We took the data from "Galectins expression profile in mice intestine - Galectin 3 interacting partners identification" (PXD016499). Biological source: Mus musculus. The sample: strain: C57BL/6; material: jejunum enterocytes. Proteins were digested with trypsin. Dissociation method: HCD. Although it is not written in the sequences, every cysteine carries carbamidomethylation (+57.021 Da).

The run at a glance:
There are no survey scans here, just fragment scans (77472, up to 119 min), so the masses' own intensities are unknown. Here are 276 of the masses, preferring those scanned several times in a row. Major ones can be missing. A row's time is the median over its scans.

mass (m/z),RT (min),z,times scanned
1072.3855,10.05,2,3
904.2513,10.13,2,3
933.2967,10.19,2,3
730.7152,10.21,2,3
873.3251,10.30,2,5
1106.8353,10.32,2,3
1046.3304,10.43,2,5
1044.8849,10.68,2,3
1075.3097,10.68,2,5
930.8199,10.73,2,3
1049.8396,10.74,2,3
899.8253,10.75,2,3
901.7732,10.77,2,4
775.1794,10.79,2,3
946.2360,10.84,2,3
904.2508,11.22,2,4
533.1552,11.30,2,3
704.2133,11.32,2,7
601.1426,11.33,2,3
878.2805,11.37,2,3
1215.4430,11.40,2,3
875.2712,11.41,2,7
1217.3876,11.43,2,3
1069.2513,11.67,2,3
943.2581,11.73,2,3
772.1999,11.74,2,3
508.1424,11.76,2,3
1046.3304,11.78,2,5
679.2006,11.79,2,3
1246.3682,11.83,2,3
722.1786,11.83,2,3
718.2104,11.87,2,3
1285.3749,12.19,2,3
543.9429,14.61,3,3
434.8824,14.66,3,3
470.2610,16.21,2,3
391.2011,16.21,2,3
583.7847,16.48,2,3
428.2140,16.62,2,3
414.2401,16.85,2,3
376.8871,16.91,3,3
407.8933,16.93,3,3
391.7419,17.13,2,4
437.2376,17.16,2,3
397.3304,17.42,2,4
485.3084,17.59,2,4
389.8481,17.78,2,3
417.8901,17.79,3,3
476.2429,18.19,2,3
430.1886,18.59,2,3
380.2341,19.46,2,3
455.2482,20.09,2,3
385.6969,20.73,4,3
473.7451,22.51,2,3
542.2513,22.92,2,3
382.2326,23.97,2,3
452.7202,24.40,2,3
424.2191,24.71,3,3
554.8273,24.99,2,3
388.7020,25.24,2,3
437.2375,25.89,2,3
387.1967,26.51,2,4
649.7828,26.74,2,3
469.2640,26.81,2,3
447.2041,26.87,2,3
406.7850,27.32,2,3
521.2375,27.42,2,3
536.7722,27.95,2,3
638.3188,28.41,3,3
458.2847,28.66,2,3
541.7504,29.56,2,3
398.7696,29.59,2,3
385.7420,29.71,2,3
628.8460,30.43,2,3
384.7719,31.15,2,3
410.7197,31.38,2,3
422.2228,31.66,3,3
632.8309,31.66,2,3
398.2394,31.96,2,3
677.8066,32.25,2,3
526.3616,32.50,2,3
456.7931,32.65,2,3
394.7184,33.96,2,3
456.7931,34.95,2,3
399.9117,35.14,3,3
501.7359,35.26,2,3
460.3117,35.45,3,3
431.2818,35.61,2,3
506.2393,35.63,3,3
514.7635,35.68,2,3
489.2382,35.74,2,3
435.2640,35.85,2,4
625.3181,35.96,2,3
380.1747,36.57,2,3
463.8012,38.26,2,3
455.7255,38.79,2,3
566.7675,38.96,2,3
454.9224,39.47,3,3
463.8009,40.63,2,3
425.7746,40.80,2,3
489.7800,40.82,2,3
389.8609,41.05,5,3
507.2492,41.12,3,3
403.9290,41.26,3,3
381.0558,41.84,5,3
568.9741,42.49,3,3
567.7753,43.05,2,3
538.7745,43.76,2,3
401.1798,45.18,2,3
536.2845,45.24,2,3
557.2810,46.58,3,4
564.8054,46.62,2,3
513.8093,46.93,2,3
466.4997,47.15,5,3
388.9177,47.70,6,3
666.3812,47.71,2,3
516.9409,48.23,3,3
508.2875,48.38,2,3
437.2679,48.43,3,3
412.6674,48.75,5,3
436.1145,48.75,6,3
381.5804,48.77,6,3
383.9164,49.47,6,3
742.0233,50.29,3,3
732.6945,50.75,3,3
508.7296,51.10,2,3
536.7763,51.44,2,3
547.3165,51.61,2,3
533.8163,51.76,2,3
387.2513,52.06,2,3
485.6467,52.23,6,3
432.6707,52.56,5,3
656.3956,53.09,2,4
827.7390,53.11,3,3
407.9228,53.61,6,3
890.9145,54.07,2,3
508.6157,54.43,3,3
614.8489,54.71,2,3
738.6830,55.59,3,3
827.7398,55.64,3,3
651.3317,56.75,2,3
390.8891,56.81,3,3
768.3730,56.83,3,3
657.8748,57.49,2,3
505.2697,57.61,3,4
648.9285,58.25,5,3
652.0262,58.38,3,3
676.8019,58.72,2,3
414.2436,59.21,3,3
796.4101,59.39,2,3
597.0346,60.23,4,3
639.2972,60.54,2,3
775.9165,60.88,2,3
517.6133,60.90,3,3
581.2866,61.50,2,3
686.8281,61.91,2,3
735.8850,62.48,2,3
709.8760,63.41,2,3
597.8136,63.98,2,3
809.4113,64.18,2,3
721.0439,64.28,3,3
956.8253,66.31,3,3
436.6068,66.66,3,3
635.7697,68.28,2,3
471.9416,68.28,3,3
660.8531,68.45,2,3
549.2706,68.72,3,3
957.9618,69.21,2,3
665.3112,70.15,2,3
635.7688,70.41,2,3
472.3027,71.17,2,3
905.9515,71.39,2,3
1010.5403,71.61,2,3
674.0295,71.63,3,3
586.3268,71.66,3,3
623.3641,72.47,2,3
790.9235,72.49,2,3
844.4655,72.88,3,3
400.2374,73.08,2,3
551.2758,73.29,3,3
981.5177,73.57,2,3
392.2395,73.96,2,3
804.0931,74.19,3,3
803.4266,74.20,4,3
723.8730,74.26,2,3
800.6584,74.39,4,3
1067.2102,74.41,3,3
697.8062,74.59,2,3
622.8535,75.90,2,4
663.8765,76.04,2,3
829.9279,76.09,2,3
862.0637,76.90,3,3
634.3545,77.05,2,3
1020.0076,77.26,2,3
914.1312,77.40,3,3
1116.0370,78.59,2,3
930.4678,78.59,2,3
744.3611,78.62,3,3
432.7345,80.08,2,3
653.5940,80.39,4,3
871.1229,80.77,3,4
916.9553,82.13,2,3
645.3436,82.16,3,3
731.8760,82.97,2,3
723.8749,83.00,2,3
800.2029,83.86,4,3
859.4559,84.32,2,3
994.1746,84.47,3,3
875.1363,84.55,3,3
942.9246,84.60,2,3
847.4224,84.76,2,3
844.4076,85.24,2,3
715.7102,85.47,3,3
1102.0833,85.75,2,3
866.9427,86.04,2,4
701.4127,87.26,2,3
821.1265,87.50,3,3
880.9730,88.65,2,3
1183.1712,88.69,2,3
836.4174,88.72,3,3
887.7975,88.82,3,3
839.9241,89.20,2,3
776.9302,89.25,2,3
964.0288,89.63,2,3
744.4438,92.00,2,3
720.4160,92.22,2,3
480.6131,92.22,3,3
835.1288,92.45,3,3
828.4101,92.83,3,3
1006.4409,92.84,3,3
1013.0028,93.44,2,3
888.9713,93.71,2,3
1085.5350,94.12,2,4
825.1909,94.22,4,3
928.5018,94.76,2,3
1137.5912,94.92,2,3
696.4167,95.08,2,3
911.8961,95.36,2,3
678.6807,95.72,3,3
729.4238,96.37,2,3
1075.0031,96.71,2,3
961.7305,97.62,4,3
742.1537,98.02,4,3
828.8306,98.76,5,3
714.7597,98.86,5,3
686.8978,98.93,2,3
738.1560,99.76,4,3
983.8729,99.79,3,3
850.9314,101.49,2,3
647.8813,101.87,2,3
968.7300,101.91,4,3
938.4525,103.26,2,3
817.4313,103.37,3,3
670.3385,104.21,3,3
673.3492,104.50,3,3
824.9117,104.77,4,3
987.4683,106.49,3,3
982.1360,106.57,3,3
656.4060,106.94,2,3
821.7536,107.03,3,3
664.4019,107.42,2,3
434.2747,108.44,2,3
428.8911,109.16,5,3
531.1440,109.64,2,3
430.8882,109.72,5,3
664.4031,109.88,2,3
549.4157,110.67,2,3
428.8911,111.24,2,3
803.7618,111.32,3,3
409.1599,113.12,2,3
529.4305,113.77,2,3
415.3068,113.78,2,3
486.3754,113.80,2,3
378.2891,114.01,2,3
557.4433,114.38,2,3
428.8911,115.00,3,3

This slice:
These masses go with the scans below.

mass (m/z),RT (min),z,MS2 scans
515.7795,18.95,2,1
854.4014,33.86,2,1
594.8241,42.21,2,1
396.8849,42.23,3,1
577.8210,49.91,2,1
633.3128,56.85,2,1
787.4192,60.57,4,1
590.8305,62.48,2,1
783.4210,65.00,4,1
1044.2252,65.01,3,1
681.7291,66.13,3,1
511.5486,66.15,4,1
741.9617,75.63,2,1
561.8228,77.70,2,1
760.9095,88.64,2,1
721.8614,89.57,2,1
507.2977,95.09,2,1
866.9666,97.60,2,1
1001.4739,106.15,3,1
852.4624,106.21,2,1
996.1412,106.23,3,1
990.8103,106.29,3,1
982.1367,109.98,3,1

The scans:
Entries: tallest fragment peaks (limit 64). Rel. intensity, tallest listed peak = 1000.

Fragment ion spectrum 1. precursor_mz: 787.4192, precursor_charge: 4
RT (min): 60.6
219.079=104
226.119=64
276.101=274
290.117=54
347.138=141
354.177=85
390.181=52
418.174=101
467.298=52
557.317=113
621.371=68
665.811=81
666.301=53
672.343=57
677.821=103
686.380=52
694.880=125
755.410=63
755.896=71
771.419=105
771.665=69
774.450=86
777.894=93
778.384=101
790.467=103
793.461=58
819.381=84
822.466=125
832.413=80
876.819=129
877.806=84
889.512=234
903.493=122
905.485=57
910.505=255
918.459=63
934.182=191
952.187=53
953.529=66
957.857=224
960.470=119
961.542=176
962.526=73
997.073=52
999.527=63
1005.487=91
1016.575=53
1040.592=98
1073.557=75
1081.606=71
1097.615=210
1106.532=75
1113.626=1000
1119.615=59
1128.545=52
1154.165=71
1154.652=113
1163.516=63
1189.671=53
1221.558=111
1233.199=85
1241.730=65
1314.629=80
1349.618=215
Match: GAM(ox)AATYSALNSSKPTPQLKPIESSILAQR
Estimated probability: 99%
Labelled peaks: 774.450 [y(7)], 903.493 [y(8)], 1016.575 [y(9)], 1113.626 [y(10)], 557.317 [y(10)^2+], 1241.730 [y(11)], 621.371 [y(11)^2+], 790.467 [y(14)^2+], 889.512 [y(16)^2+], 997.073 [y(18)^2+], 1040.592 [y(19)^2+], 1097.615 [y(20)^2+], 1154.165 [y(21)^2+], 1189.671 [y(22)^2+], 793.461 [y(22)^3+], 1233.199 [y(23)^2+], 822.466 [y(23)^3+], 876.819 [y(24)^3+], 910.505 [y(25)^3+], 934.182 [y(26)^3+], 957.857 [y(27)^3+], 755.410 [y(28)^4+], 276.101 [b(3)], 347.138 [b(4)], 418.174 [b(5)], 354.177 [b(5)-CH4SO], 390.181 [a(5)], 771.419 [prec-CH4SO^4+], 219.079 [internal AM(ox)], 226.119 [internal PQ], 290.117 [internal AM(ox)A], 467.298 [internal PQLK], 771.665 [prec-CH4SO^4+ 13C]

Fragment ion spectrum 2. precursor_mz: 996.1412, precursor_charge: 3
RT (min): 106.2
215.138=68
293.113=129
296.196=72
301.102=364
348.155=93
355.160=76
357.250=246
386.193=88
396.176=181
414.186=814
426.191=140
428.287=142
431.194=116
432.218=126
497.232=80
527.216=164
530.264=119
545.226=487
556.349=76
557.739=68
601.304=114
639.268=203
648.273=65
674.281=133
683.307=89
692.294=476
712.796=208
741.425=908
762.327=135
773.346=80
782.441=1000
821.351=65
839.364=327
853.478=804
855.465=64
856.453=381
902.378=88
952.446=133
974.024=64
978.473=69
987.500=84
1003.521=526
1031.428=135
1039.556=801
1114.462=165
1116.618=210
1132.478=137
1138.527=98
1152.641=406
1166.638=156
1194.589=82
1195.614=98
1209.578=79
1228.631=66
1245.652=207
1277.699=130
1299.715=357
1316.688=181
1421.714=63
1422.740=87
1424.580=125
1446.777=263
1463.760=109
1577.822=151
Match: (+26)-TVGM(ox)VAGDEETYEVFAELFDPVIQER
Estimated probability: 65%
Competing matches: none of these, 35%
Labelled peaks: 432.218 [y(3)], 741.425 [y(6)], 856.453 [y(7)], 1003.521 [y(8)], 1116.618 [y(9)], 1245.652 [y(10)], 1316.688 [y(11)], 1463.760 [y(12)], 978.473 [y(16)^2+], 431.194 [b(4)], 530.264 [b(5)], 601.304 [b(6)], 773.346 [b(8)], 902.378 [b(9)], 1031.428 [b(10)], 1132.478 [b(11)], 1424.580 [b(13)], 1228.631 [y(10)-NH3], 1114.462 [b(11)-H2O], 348.155 [internal FAE]

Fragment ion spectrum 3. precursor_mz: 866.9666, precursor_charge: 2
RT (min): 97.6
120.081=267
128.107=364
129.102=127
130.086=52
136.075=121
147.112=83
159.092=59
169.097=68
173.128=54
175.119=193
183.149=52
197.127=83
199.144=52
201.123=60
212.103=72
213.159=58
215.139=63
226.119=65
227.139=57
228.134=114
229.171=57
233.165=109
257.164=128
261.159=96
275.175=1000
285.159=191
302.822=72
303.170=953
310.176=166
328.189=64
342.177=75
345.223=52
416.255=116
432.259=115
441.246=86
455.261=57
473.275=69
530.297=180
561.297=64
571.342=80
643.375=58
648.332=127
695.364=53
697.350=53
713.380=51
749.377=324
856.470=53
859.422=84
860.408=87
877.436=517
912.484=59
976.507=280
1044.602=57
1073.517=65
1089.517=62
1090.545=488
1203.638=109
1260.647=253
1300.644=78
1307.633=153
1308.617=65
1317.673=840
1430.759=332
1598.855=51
Match: (ac)-LFIGGLNVQTSESGLR
Estimated probability: 80%
Competing matches: none of these, 20%
Labelled peaks: 175.119 [y(1)], 345.223 [y(3)], 432.259 [y(4)], 561.297 [y(5)], 648.332 [y(6)], 749.377 [y(7)], 877.436 [y(8)], 976.507 [y(9)], 1090.545 [y(10)], 1203.638 [y(11)], 1260.647 [y(12)], 1317.673 [y(13)], 1430.759 [y(14)], 303.170 [b(2)], 416.255 [b(3)], 473.275 [b(4)], 530.297 [b(5)], 643.375 [b(6)], 859.422 [y(8)-H2O], 860.408 [y(8)-NH3], 1073.517 [y(10)-NH3], 1300.644 [y(13)-NH3], 285.159 [b(2)-H2O], 455.261 [b(4)-H2O], 128.107 [a(1)], 275.175 [a(2)], 228.134 [internal LN], 233.165 [internal FI-CO], 261.159 [internal FI], 342.177 [internal NVQ], 120.081 [Imm-F]

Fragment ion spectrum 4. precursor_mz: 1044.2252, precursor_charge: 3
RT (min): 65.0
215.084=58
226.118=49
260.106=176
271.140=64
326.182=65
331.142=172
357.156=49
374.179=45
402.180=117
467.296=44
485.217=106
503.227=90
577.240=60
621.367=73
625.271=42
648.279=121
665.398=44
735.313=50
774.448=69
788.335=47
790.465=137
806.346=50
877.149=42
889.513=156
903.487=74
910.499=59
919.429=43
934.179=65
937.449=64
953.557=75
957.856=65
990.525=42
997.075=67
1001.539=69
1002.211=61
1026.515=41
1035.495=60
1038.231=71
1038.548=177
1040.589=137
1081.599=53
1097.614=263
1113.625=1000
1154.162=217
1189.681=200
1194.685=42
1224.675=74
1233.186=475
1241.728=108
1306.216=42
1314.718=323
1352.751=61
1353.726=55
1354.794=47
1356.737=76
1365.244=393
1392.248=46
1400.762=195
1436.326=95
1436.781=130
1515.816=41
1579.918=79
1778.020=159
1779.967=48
Compared with scan 1, this peptide measures about 15.99 Da lighter. The peaks in common include that scan's y(16)^2+, y(18)^2+, y(19)^2+, y(20)^2+, y(21)^2+, y(22)^2+, y(23)^2+ and y(27)^3+. Moved by the same mass: that scan's b(3) to 260.106, b(4) to 331.142, b(5) to 402.180.
Match: GAMAATYSALNSSKPTPQLKPIESSILAQR
Estimated probability: 99%
Labelled peaks: 774.448 [y(7)], 903.487 [y(8)], 1113.625 [y(10)], 1241.728 [y(11)], 621.367 [y(11)^2+], 1354.794 [y(12)], 1579.918 [y(14)], 790.465 [y(14)^2+], 1778.020 [y(16)], 889.513 [y(16)^2+], 953.557 [y(17)^2+], 997.075 [y(18)^2+], 1040.589 [y(19)^2+], 1097.614 [y(20)^2+], 1154.162 [y(21)^2+], 1189.681 [y(22)^2+], 1233.186 [y(23)^2+], 1314.718 [y(24)^2+], 1365.244 [y(25)^2+], 1400.762 [y(26)^2+], 957.856 [y(27)^3+], 1001.539 [y(28)^3+], 260.106 [b(3)], 331.142 [b(4)], 402.180 [b(5)], 503.227 [b(6)], 937.449 [b(10)], 1306.216 [y(24)-NH3^2+], 1356.737 [y(25)-NH3^2+], 1392.248 [y(26)-NH3^2+], 485.217 [b(6)-H2O], 648.279 [b(7)-H2O], 735.313 [b(8)-H2O], 806.346 [b(9)-H2O], 919.429 [b(10)-H2O], 1038.231 [prec-H2O^3+], 1038.548 [prec-NH3^3+], 226.118 [internal PQ], 467.296 [internal PQLK], 665.398 [internal PTPQLK]

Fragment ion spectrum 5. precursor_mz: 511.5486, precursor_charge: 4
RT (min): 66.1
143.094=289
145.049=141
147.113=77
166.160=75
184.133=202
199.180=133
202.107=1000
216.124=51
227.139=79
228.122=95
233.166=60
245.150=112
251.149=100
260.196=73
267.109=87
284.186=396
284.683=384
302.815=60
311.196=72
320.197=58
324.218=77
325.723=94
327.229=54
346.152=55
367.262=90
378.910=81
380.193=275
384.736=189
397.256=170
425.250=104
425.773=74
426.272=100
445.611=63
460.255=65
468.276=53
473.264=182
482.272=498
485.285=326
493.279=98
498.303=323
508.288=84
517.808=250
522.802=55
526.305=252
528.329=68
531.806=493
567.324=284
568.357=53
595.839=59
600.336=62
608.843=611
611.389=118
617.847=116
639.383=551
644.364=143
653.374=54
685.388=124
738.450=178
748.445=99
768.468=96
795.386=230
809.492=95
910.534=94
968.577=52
Match: RLIDLHTNVATAVLEHIK
Estimated probability: 99%
Labelled peaks: 147.113 [y(1)], 260.196 [y(2)], 397.256 [y(3)], 526.305 [y(4)], 639.383 [y(5)], 320.197 [y(5)^2+], 738.450 [y(6)], 809.492 [y(7)], 910.534 [y(8)], 498.303 [b(4)], 611.389 [b(5)], 748.445 [b(6)], 425.250 [b(7)^2+], 482.272 [b(8)^2+], 531.806 [b(9)^2+], 567.324 [b(10)^2+], 617.847 [b(11)^2+], 653.374 [b(12)^2+], 508.288 [y(4)-H2O], 473.264 [b(8)-H2O^2+], 522.802 [b(9)-H2O^2+], 608.843 [b(11)-H2O^2+], 644.364 [b(12)-H2O^2+], 251.149 [internal LH], 267.109 [internal EH], 380.193 [internal LEH], 493.279 [internal LEHI]

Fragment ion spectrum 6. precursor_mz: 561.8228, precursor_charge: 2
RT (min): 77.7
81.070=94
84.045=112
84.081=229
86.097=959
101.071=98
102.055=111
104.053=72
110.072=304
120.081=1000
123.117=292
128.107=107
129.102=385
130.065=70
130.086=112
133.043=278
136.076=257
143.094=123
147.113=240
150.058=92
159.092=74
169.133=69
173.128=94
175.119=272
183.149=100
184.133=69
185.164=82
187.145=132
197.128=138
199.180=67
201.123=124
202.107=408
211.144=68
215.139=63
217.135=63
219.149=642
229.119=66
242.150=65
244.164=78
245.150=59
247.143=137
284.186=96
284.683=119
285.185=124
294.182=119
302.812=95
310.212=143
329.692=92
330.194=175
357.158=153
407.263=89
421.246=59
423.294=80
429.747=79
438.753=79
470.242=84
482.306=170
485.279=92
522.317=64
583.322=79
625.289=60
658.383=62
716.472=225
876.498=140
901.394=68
Match: FVCPVILFK
Estimated probability: 99%
Labelled peaks: 147.113 [y(1)], 294.182 [y(2)], 407.263 [y(3)], 310.212 [y(5)^2+], 716.472 [y(6)], 876.498 [y(7)], 438.753 [y(7)^2+], 247.143 [b(2)], 129.102 [y(1)-H2O], 130.086 [y(1)-NH3], 219.149 [a(2)], 357.158 [internal VCP], 423.294 [internal PVIL], 470.242 [internal CPVI], 84.081 [Imm-K-NH3], 86.097 [Imm-L/I], 120.081 [Imm-F], 133.043 [Imm-C(cam)]

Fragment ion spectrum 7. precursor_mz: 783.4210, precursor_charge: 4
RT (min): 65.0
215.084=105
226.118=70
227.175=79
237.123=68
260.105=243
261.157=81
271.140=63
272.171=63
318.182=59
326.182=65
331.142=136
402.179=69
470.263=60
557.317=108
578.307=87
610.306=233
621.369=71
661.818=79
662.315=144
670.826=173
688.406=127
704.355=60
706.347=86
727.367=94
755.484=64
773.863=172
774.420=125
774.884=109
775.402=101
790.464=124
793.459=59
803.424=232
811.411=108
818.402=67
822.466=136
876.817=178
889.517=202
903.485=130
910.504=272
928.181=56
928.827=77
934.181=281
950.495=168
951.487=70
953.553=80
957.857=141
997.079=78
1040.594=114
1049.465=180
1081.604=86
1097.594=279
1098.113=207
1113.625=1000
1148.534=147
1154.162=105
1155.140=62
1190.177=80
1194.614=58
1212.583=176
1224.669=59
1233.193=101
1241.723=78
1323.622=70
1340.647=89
Same neutral mass as scan 4, at another charge and at about the same time. Recurring here: that scan's y(14)^2+, y(16)^2+, y(17)^2+, y(18)^2+, y(19)^2+, y(21)^2+, y(23)^2+ and y(27)^3+.
Match: GAMAATYSALNSSKPTPQLKPIESSILAQR
Estimated probability: 99%
Labelled peaks: 903.485 [y(8)], 1113.625 [y(10)], 557.317 [y(10)^2+], 1241.723 [y(11)], 621.369 [y(11)^2+], 790.464 [y(14)^2+], 889.517 [y(16)^2+], 953.553 [y(17)^2+], 997.079 [y(18)^2+], 1040.594 [y(19)^2+], 1154.162 [y(21)^2+], 793.459 [y(22)^3+], 1233.193 [y(23)^2+], 822.466 [y(23)^3+], 876.817 [y(24)^3+], 910.504 [y(25)^3+], 934.181 [y(26)^3+], 957.857 [y(27)^3+], 260.105 [b(3)], 331.142 [b(4)], 402.179 [b(5)], 470.263 [y(4)-NH3], 1224.669 [y(23)-NH3^2+], 226.118 [internal PQ], 227.175 [internal IL]

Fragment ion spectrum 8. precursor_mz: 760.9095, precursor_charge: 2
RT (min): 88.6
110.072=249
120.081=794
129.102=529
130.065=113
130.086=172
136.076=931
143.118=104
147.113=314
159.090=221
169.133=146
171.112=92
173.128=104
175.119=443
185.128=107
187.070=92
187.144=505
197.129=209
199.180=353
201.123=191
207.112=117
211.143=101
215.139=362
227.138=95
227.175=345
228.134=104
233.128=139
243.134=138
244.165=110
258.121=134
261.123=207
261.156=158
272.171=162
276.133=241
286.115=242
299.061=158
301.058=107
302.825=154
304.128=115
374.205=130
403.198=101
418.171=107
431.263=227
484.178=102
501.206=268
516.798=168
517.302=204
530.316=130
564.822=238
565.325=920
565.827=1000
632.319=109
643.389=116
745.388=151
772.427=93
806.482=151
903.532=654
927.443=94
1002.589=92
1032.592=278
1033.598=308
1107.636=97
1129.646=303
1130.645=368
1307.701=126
Match: (ac)-NFNTVPYIVGINK
Estimated probability: 90%
Labelled peaks: 147.113 [y(1)], 261.156 [y(2)], 431.263 [y(4)], 806.482 [y(7)], 903.532 [y(8)], 1002.589 [y(9)], 304.128 [b(2)], 418.171 [b(3)], 129.102 [y(1)-H2O], 130.086 [y(1)-NH3], 286.115 [b(2)-H2O], 501.206 [b(4)-H2O], 276.133 [a(2)], 374.205 [internal PYI], 120.081 [Imm-F], 136.076 [Imm-Y]

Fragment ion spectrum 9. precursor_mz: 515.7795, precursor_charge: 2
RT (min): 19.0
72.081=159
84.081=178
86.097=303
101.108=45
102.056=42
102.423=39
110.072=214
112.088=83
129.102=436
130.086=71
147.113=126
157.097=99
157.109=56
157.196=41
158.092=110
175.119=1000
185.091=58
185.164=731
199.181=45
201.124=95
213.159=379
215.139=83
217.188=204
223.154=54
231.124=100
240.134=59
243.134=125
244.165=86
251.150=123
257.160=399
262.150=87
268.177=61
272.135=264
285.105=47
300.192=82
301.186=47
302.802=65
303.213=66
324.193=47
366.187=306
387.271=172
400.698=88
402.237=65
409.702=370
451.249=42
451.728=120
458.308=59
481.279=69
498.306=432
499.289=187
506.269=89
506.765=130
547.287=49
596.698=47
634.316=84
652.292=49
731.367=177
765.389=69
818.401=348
Match: VISPSEDRK
Estimated probability: 99%
Labelled peaks: 147.113 [y(1)], 303.213 [y(2)], 547.287 [y(4)], 634.316 [y(5)], 731.367 [y(6)], 366.187 [y(6)^2+], 818.401 [y(7)], 409.702 [y(7)^2+], 213.159 [b(2)], 300.192 [b(3)], 129.102 [y(1)-H2O], 130.086 [y(1)-NH3], 400.698 [y(7)-H2O^2+], 185.164 [a(2)], 72.081 [Imm-V], 84.081 [Imm-K-NH3], 86.097 [Imm-L/I], 101.108 [Imm-K], 102.056 [Imm-E], 112.088 [Imm-R-NH3]

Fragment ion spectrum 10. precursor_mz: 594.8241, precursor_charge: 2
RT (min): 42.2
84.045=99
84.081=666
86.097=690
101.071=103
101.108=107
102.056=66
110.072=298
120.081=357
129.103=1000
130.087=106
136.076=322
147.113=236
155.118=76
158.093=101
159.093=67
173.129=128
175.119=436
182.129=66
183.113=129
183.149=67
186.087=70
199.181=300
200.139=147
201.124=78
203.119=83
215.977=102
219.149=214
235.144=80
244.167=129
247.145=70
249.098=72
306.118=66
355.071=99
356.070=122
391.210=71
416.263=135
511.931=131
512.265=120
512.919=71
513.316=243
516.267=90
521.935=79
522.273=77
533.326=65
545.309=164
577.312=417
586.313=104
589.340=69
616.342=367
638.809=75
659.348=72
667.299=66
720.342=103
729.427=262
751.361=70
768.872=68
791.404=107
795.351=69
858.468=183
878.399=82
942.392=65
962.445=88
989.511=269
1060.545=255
Match: KAMEIAEALGR
Estimated probability: 99%
Labelled peaks: 175.119 [y(1)], 416.263 [y(4)], 545.309 [y(5)], 616.342 [y(6)], 729.427 [y(7)], 858.468 [y(8)], 989.511 [y(9)], 1060.545 [y(10)], 200.139 [b(2)], 158.093 [y(1)-NH3], 182.129 [b(2)-H2O], 183.113 [b(2)-NH3], 101.108 [a(1)], 586.313 [prec-NH3^2+], 84.045 [Imm-E-H2O], 84.081 [Imm-K-NH3], 86.097 [Imm-L/I], 102.056 [Imm-E]

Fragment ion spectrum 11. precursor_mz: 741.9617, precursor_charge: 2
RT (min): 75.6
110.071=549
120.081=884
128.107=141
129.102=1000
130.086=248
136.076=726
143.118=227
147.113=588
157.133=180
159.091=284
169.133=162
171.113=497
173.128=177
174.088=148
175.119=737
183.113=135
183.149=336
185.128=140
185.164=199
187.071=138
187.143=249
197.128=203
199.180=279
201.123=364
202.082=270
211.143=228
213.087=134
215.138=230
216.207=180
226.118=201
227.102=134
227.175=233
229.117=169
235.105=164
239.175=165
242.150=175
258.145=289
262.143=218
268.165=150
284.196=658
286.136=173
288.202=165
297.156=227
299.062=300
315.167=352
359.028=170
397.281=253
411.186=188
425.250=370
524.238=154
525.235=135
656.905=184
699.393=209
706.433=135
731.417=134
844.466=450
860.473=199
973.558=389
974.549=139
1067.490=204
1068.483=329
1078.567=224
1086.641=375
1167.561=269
Match: VALLLLEKEVLDK
Estimated probability: 99%
Labelled peaks: 147.113 [y(1)], 262.143 [y(2)], 860.473 [y(7)], 973.558 [y(8)], 1086.641 [y(9)], 656.905 [y(11)^2+], 171.113 [b(2)], 284.196 [b(3)], 397.281 [b(4)], 129.102 [y(1)-H2O], 130.086 [y(1)-NH3], 143.118 [a(2)]

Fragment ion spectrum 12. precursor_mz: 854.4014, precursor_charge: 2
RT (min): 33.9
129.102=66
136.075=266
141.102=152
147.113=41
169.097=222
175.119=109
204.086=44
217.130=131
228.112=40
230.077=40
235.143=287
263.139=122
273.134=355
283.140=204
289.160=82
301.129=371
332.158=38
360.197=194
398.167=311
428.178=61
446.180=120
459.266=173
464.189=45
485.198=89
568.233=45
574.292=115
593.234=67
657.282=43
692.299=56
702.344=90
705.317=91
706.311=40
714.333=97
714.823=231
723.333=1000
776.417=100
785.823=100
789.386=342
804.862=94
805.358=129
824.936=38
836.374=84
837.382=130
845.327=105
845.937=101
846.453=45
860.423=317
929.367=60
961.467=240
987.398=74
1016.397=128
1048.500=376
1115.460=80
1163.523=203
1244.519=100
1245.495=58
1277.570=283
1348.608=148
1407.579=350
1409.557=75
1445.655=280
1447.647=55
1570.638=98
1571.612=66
Match: VYPANDSTASQDVANR
Estimated probability: 99%
Labelled peaks: 175.119 [y(1)], 289.160 [y(2)], 459.266 [y(4)], 574.292 [y(5)], 702.344 [y(6)], 789.386 [y(7)], 860.423 [y(8)], 961.467 [y(9)], 1048.500 [y(10)], 1163.523 [y(11)], 1277.570 [y(12)], 1445.655 [y(14)], 723.333 [y(14)^2+], 804.862 [y(15)^2+], 263.139 [b(2)], 360.197 [b(3)], 1348.608 [b(13)], 714.333 [y(14)-H2O^2+], 714.823 [y(14)-NH3^2+], 235.143 [a(2)], 141.102 [internal PA-CO], 169.097 [internal PA], 230.077 [internal ND], 283.140 [internal PAN], 332.158 [internal YPA], 398.167 [internal PAND], 485.198 [internal PANDS], 136.075 [Imm-Y], 805.358 [y(15)^2+ 13C]

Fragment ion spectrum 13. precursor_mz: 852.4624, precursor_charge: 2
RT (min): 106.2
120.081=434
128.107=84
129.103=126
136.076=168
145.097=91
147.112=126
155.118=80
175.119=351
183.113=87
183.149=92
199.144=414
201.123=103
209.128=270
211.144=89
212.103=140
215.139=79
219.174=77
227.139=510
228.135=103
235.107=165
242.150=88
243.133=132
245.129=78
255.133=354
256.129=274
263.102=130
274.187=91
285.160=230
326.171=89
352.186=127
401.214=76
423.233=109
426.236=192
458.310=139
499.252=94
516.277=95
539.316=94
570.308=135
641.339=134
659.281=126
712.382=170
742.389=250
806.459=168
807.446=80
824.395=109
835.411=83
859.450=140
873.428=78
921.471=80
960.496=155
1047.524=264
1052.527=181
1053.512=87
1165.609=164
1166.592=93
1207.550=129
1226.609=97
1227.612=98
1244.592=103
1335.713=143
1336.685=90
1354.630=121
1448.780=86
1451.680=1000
Match: (+26)-TQLGLLMDGFNSLLR
Estimated probability: 80%
Competing matches: none of these, 20%
Labelled peaks: 175.119 [y(1)], 806.459 [y(7)], 921.471 [y(8)], 1052.527 [y(9)], 1165.609 [y(10)], 1335.713 [y(12)], 1448.780 [y(13)], 256.129 [b(2)], 426.236 [b(4)], 539.316 [b(5)], 352.186 [b(3)-NH3], 228.135 [a(2)], 120.081 [Imm-F]

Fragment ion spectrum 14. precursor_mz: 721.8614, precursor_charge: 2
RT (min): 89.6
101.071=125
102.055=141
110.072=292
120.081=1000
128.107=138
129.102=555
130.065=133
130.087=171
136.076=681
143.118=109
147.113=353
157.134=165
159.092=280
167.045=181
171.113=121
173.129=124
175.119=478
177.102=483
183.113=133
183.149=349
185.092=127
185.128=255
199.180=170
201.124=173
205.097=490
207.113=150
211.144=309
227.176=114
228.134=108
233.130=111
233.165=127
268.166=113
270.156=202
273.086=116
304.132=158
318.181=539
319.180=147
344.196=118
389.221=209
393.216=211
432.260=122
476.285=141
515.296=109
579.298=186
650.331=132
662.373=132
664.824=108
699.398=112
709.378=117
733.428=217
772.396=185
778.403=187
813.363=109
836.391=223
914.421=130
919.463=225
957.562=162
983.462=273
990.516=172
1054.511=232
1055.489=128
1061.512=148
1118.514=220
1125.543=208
Match: GFLAAFDAAWM(ox)VK
Estimated probability: 99%
Labelled peaks: 147.113 [y(1)], 393.216 [y(3)], 579.298 [y(4)], 650.331 [y(5)], 836.391 [y(7)], 983.462 [y(8)], 1054.511 [y(9)], 1125.543 [y(10)], 205.097 [b(2)], 318.181 [b(3)], 389.221 [b(4)], 129.102 [y(1)-H2O], 130.087 [y(1)-NH3], 515.296 [y(4)-CH4SO], 772.396 [y(7)-CH4SO], 919.463 [y(8)-CH4SO], 177.102 [a(2)], 120.081 [Imm-F], 159.092 [Imm-W]

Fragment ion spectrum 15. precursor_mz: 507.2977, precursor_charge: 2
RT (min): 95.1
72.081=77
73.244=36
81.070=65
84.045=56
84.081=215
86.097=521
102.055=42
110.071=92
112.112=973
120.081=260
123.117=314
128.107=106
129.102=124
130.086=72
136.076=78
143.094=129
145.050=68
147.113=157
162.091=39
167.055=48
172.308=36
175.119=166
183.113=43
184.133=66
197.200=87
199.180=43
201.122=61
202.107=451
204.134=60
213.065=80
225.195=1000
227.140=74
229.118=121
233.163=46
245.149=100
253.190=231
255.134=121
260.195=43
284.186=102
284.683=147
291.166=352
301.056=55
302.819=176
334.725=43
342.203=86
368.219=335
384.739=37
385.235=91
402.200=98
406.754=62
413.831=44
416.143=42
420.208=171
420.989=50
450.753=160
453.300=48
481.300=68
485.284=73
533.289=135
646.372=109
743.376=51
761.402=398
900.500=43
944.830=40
Match: unidentified

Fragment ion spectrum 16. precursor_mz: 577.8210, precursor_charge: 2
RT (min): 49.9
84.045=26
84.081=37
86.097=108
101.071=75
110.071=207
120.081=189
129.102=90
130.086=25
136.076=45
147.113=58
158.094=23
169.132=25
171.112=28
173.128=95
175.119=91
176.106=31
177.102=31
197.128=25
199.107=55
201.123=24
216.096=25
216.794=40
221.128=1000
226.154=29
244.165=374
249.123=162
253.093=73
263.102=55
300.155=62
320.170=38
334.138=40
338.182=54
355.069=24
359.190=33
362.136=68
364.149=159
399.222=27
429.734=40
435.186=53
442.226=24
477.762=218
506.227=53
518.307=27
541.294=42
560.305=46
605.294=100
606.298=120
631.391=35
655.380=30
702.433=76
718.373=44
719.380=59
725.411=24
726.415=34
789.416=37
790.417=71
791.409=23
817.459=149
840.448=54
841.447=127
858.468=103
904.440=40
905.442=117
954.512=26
Match: SLHDAIMIVR
Estimated probability: 99%
Labelled peaks: 175.119 [y(1)], 518.307 [y(4)], 631.391 [y(5)], 702.433 [y(6)], 817.459 [y(7)], 954.512 [y(8)], 477.762 [y(8)^2+], 201.123 [b(2)], 338.182 [b(3)], 158.094 [y(1)-NH3], 320.170 [b(3)-H2O], 173.128 [a(2)], 300.155 [internal DAI], 86.097 [Imm-L/I], 110.071 [Imm-H]
Likely interfering peptide: TFDAIVM(ox)DPK (2+), giving 147.113 [y(1)], 244.165 [y(2)], 249.123 [b(2)], 359.190 [y(3)], 364.149 [b(3)], 435.186 [b(4)], 506.227 [y(4)], 605.294 [y(5)], 789.416 [y(7)], 904.440 [y(8)]

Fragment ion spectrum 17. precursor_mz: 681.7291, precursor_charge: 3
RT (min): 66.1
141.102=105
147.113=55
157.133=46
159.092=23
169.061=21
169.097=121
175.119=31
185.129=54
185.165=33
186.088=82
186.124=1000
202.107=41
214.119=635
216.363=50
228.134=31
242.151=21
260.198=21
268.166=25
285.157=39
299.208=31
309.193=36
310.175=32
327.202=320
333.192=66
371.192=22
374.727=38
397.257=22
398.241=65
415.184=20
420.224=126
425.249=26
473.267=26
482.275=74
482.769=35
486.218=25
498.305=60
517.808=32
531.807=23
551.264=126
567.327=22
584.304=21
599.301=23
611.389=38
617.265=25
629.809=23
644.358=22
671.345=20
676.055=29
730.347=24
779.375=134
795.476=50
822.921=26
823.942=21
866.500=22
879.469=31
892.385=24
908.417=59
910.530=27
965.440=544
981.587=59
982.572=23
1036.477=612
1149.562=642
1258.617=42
The same neutral mass as scan 5, in a different charge state and at about the same time. Recurring here: scan 5's b(7)^2+, b(8)^2+, b(9)^2+, b(10)^2+, y(1), y(2), y(3) and y(8).
Match: RLIDLHTNVATAVLEHIK
Estimated probability: 90%
Labelled peaks: 147.113 [y(1)], 260.198 [y(2)], 397.257 [y(3)], 910.530 [y(8)], 498.305 [b(4)], 611.389 [b(5)], 374.727 [b(6)^2+], 425.249 [b(7)^2+], 482.275 [b(8)^2+], 531.807 [b(9)^2+], 567.327 [b(10)^2+], 473.267 [b(8)-H2O^2+], 644.358 [b(12)-H2O^2+], 676.055 [prec-NH3^3+]
Likely interfering peptide: NVLAGEVEMSWK (2+), giving 214.119 [b(2)], 327.202 [b(3)], 333.192 [y(2)], 398.241 [b(4)], 420.224 [y(3)], 551.264 [y(4)], 584.304 [b(6)], 779.375 [y(6)], 908.417 [y(7)], 965.440 [y(8)], 1036.477 [y(9)], 1149.562 [y(10)]

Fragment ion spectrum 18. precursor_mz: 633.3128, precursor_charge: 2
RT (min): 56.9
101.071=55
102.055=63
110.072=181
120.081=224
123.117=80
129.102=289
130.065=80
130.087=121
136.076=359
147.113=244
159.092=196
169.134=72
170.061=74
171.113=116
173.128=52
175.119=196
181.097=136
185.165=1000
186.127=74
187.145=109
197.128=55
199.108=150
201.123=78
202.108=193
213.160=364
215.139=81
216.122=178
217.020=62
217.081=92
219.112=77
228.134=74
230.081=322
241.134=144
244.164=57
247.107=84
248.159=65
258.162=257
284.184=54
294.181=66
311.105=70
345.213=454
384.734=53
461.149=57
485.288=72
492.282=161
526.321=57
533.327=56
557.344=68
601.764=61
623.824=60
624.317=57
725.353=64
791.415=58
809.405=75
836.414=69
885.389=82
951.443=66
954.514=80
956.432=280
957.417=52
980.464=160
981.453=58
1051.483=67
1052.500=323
Match: WVSENLDFQK
Estimated probability: 60%
Competing matches: none of these, 40%
Labelled peaks: 147.113 [y(1)], 980.464 [y(8)], 129.102 [y(1)-H2O], 130.087 [y(1)-NH3], 258.162 [a(2)], 624.317 [prec-H2O^2+], 101.071 [Imm-Q], 102.055 [Imm-E], 120.081 [Imm-F], 159.092 [Imm-W]

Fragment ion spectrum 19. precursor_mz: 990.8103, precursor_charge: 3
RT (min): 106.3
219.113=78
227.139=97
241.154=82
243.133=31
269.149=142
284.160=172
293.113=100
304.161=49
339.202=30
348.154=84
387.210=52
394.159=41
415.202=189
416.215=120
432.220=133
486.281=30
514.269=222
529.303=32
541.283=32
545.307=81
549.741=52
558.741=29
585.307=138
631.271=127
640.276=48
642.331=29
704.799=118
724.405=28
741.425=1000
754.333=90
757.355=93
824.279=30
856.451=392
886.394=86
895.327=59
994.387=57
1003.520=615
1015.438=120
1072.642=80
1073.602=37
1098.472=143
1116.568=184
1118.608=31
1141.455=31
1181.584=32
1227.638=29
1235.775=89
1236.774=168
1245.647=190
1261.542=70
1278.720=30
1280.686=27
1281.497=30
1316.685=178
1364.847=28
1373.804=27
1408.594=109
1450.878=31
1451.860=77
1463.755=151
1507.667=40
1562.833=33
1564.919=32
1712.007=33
Match: (+26)-TVGMVAGDEETYEVFAELFDPVIQER
Estimated probability: 85%
Competing matches: none of these, 15%
Labelled peaks: 304.161 [y(2)], 432.220 [y(3)], 545.307 [y(4)], 741.425 [y(6)], 856.451 [y(7)], 1003.520 [y(8)], 1245.647 [y(10)], 1316.685 [y(11)], 1463.755 [y(12)], 1562.833 [y(13)], 227.139 [b(2)], 284.160 [b(3)], 415.202 [b(4)], 514.269 [b(5)], 585.307 [b(6)], 642.331 [b(7)], 757.355 [b(8)], 886.394 [b(9)], 1015.438 [b(10)], 1408.594 [b(13)], 1507.667 [b(14)], 724.405 [y(6)-NH3], 1227.638 [y(10)-H2O], 1098.472 [b(11)-H2O], 1261.542 [b(12)-H2O], 219.113 [internal FA], 243.133 [internal EL], 293.113 [internal YE], 348.154 [internal FAE], 394.159 [internal ETY]

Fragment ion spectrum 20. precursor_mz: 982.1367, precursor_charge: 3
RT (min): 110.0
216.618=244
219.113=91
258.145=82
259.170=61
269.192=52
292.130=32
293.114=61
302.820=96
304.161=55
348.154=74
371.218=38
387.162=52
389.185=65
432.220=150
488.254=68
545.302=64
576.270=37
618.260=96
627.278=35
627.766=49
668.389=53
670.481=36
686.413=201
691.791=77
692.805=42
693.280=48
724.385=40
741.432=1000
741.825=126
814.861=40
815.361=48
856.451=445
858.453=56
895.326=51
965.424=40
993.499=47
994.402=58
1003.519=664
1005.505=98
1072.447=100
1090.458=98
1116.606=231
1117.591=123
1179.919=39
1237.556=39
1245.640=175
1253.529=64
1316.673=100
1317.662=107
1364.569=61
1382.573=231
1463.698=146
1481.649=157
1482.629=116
Compared with scan 19, the neutral mass is about 26.02 Da lighter. Shared peaks include that scan's y(2), y(3), y(4), y(6), y(7), y(8), y(10) and y(11). Shifted by that mass: that scan's b(3) to 258.145, b(4) to 389.185, b(5) to 488.254, b(13) to 1382.573, b(14) to 1481.649.
Match: TVGMVAGDEETYEVFAELFDPVIQER
Estimated probability: 99%
Labelled peaks: 304.161 [y(2)], 432.220 [y(3)], 545.302 [y(4)], 741.432 [y(6)], 371.218 [y(6)^2+], 856.451 [y(7)], 1003.519 [y(8)], 1116.606 [y(9)], 1245.640 [y(10)], 1316.673 [y(11)], 258.145 [b(3)], 389.185 [b(4)], 488.254 [b(5)], 1090.458 [b(11)], 1253.529 [b(12)], 1382.573 [b(13)], 1481.649 [b(14)], 1072.447 [b(11)-H2O], 1364.569 [b(13)-H2O], 219.113 [internal FA], 293.114 [internal YE], 348.154 [internal FAE]

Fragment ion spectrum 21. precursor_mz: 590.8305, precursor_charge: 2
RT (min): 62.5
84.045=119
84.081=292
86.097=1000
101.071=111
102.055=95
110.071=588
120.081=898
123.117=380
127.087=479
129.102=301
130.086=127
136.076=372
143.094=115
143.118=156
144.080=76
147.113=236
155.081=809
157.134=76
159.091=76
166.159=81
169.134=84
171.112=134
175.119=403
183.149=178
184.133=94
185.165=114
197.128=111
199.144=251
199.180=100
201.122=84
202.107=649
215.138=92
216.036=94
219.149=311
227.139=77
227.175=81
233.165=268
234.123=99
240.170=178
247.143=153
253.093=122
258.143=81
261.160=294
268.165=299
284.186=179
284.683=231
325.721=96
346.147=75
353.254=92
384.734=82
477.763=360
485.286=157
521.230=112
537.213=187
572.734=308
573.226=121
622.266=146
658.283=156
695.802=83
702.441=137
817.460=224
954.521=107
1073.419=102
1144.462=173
Match: no confident match

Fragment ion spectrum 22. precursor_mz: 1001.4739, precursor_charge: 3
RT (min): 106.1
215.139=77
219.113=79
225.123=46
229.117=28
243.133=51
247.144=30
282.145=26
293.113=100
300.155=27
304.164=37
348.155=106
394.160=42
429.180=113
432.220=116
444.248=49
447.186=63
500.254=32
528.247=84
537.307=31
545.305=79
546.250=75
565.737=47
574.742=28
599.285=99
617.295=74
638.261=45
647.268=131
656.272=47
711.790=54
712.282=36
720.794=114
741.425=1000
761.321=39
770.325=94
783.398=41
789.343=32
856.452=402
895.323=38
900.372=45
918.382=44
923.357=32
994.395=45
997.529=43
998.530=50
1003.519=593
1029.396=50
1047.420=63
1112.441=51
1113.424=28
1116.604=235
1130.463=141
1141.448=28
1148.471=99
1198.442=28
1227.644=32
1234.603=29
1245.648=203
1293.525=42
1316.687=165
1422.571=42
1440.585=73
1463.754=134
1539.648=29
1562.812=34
Relative to scan 20, the neutral mass is about 58.01 Da heavier. The peaks in common include that scan's y(3), y(4), y(6), y(7), y(8), y(9), y(10) and y(11). Shifted by that mass: scan 20's b(4) to 447.186, b(11) to 1148.471, b(13) to 1440.585, b(14) to 1539.648.
Match: (ac)-TVGM(ox)VAGDEETYEVFAELFDPVIQER
Estimated probability: 65%
Competing matches: none of these, 35%
Labelled peaks: 304.164 [y(2)], 432.220 [y(3)], 545.305 [y(4)], 741.425 [y(6)], 856.452 [y(7)], 1003.519 [y(8)], 1116.604 [y(9)], 1245.648 [y(10)], 1316.687 [y(11)], 1463.754 [y(12)], 1562.812 [y(13)], 243.133 [b(2)], 300.155 [b(3)], 447.186 [b(4)], 546.250 [b(5)], 617.295 [b(6)], 789.343 [b(8)], 918.382 [b(9)], 1047.420 [b(10)], 1148.471 [b(11)], 1440.585 [b(13)], 1539.648 [b(14)], 1227.644 [y(10)-H2O], 225.123 [b(2)-H2O], 282.145 [b(3)-H2O], 429.180 [b(4)-H2O], 528.247 [b(5)-H2O], 599.285 [b(6)-H2O], 900.372 [b(9)-H2O], 1130.463 [b(11)-H2O], 1293.525 [b(12)-H2O], 1422.571 [b(13)-H2O], 215.139 [a(2)], 219.113 [internal FA], 229.117 [internal EV], 247.144 [internal VF], 293.113 [internal YE], 348.155 [internal FAE], 394.160 [internal ETY]

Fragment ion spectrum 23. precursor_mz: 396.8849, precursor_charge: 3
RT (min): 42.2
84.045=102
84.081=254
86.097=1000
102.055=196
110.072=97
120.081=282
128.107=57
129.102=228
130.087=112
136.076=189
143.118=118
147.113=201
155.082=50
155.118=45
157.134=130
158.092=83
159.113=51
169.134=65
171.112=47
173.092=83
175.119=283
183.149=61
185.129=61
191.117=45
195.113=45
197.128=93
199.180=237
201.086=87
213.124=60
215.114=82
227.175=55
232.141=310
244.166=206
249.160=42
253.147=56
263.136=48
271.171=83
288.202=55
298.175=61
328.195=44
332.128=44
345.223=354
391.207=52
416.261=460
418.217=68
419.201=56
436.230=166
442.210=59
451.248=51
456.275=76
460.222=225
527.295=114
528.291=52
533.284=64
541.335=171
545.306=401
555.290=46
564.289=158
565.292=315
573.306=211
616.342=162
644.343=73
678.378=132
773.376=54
Same neutral mass as scan 10, in a different charge state and at about the same time. The peaks in common include scan 10's y(1), y(4), y(5) and y(6).
Match: KAMEIAEALGR
Estimated probability: 99%
Labelled peaks: 175.119 [y(1)], 232.141 [y(2)], 345.223 [y(3)], 416.261 [y(4)], 545.306 [y(5)], 616.342 [y(6)], 460.222 [b(4)], 573.306 [b(5)], 644.343 [b(6)], 158.092 [y(1)-NH3], 215.114 [y(2)-NH3], 328.195 [y(3)-NH3], 527.295 [y(5)-H2O], 442.210 [b(4)-H2O], 555.290 [b(5)-H2O], 391.207 [prec-NH3^3+], 143.118 [internal LG-CO], 157.134 [internal IA-CO], 171.112 [internal LG], 173.092 [internal AE-CO], 185.129 [internal IA], 201.086 [internal AE], 332.128 [internal AME], 84.045 [Imm-E-H2O], 84.081 [Imm-K-NH3], 86.097 [Imm-L/I], 102.055 [Imm-E]

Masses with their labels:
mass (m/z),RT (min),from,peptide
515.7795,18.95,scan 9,VISPSEDRK
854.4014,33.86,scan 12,VYPANDSTASQDVANR
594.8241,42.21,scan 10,KAMEIAEALGR
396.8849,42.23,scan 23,KAMEIAEALGR
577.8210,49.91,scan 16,SLHDAIMIVR
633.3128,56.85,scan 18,WVSENLDFQK (uncertain)
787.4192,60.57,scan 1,GAM(ox)AATYSALNSSKPTPQLKPIESSILAQR
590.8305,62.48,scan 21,unassigned
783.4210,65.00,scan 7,GAMAATYSALNSSKPTPQLKPIESSILAQR
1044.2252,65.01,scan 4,GAMAATYSALNSSKPTPQLKPIESSILAQR
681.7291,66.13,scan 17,RLIDLHTNVATAVLEHIK
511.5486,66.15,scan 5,RLIDLHTNVATAVLEHIK
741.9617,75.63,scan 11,VALLLLEKEVLDK
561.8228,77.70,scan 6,FVCPVILFK
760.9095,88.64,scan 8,(ac)-NFNTVPYIVGINK
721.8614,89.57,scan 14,GFLAAFDAAWM(ox)VK
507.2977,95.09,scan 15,unassigned
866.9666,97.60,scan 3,(ac)-LFIGGLNVQTSESGLR (uncertain)
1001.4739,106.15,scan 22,(ac)-TVGM(ox)VAGDEETYEVFAELFDPVIQER (uncertain)
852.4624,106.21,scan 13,(+26)-TQLGLLMDGFNSLLR (uncertain)
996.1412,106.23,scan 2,(+26)-TVGM(ox)VAGDEETYEVFAELFDPVIQER (uncertain)
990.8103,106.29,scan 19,(+26)-TVGMVAGDEETYEVFAELFDPVIQER
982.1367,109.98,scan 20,TVGMVAGDEETYEVFAELFDPVIQER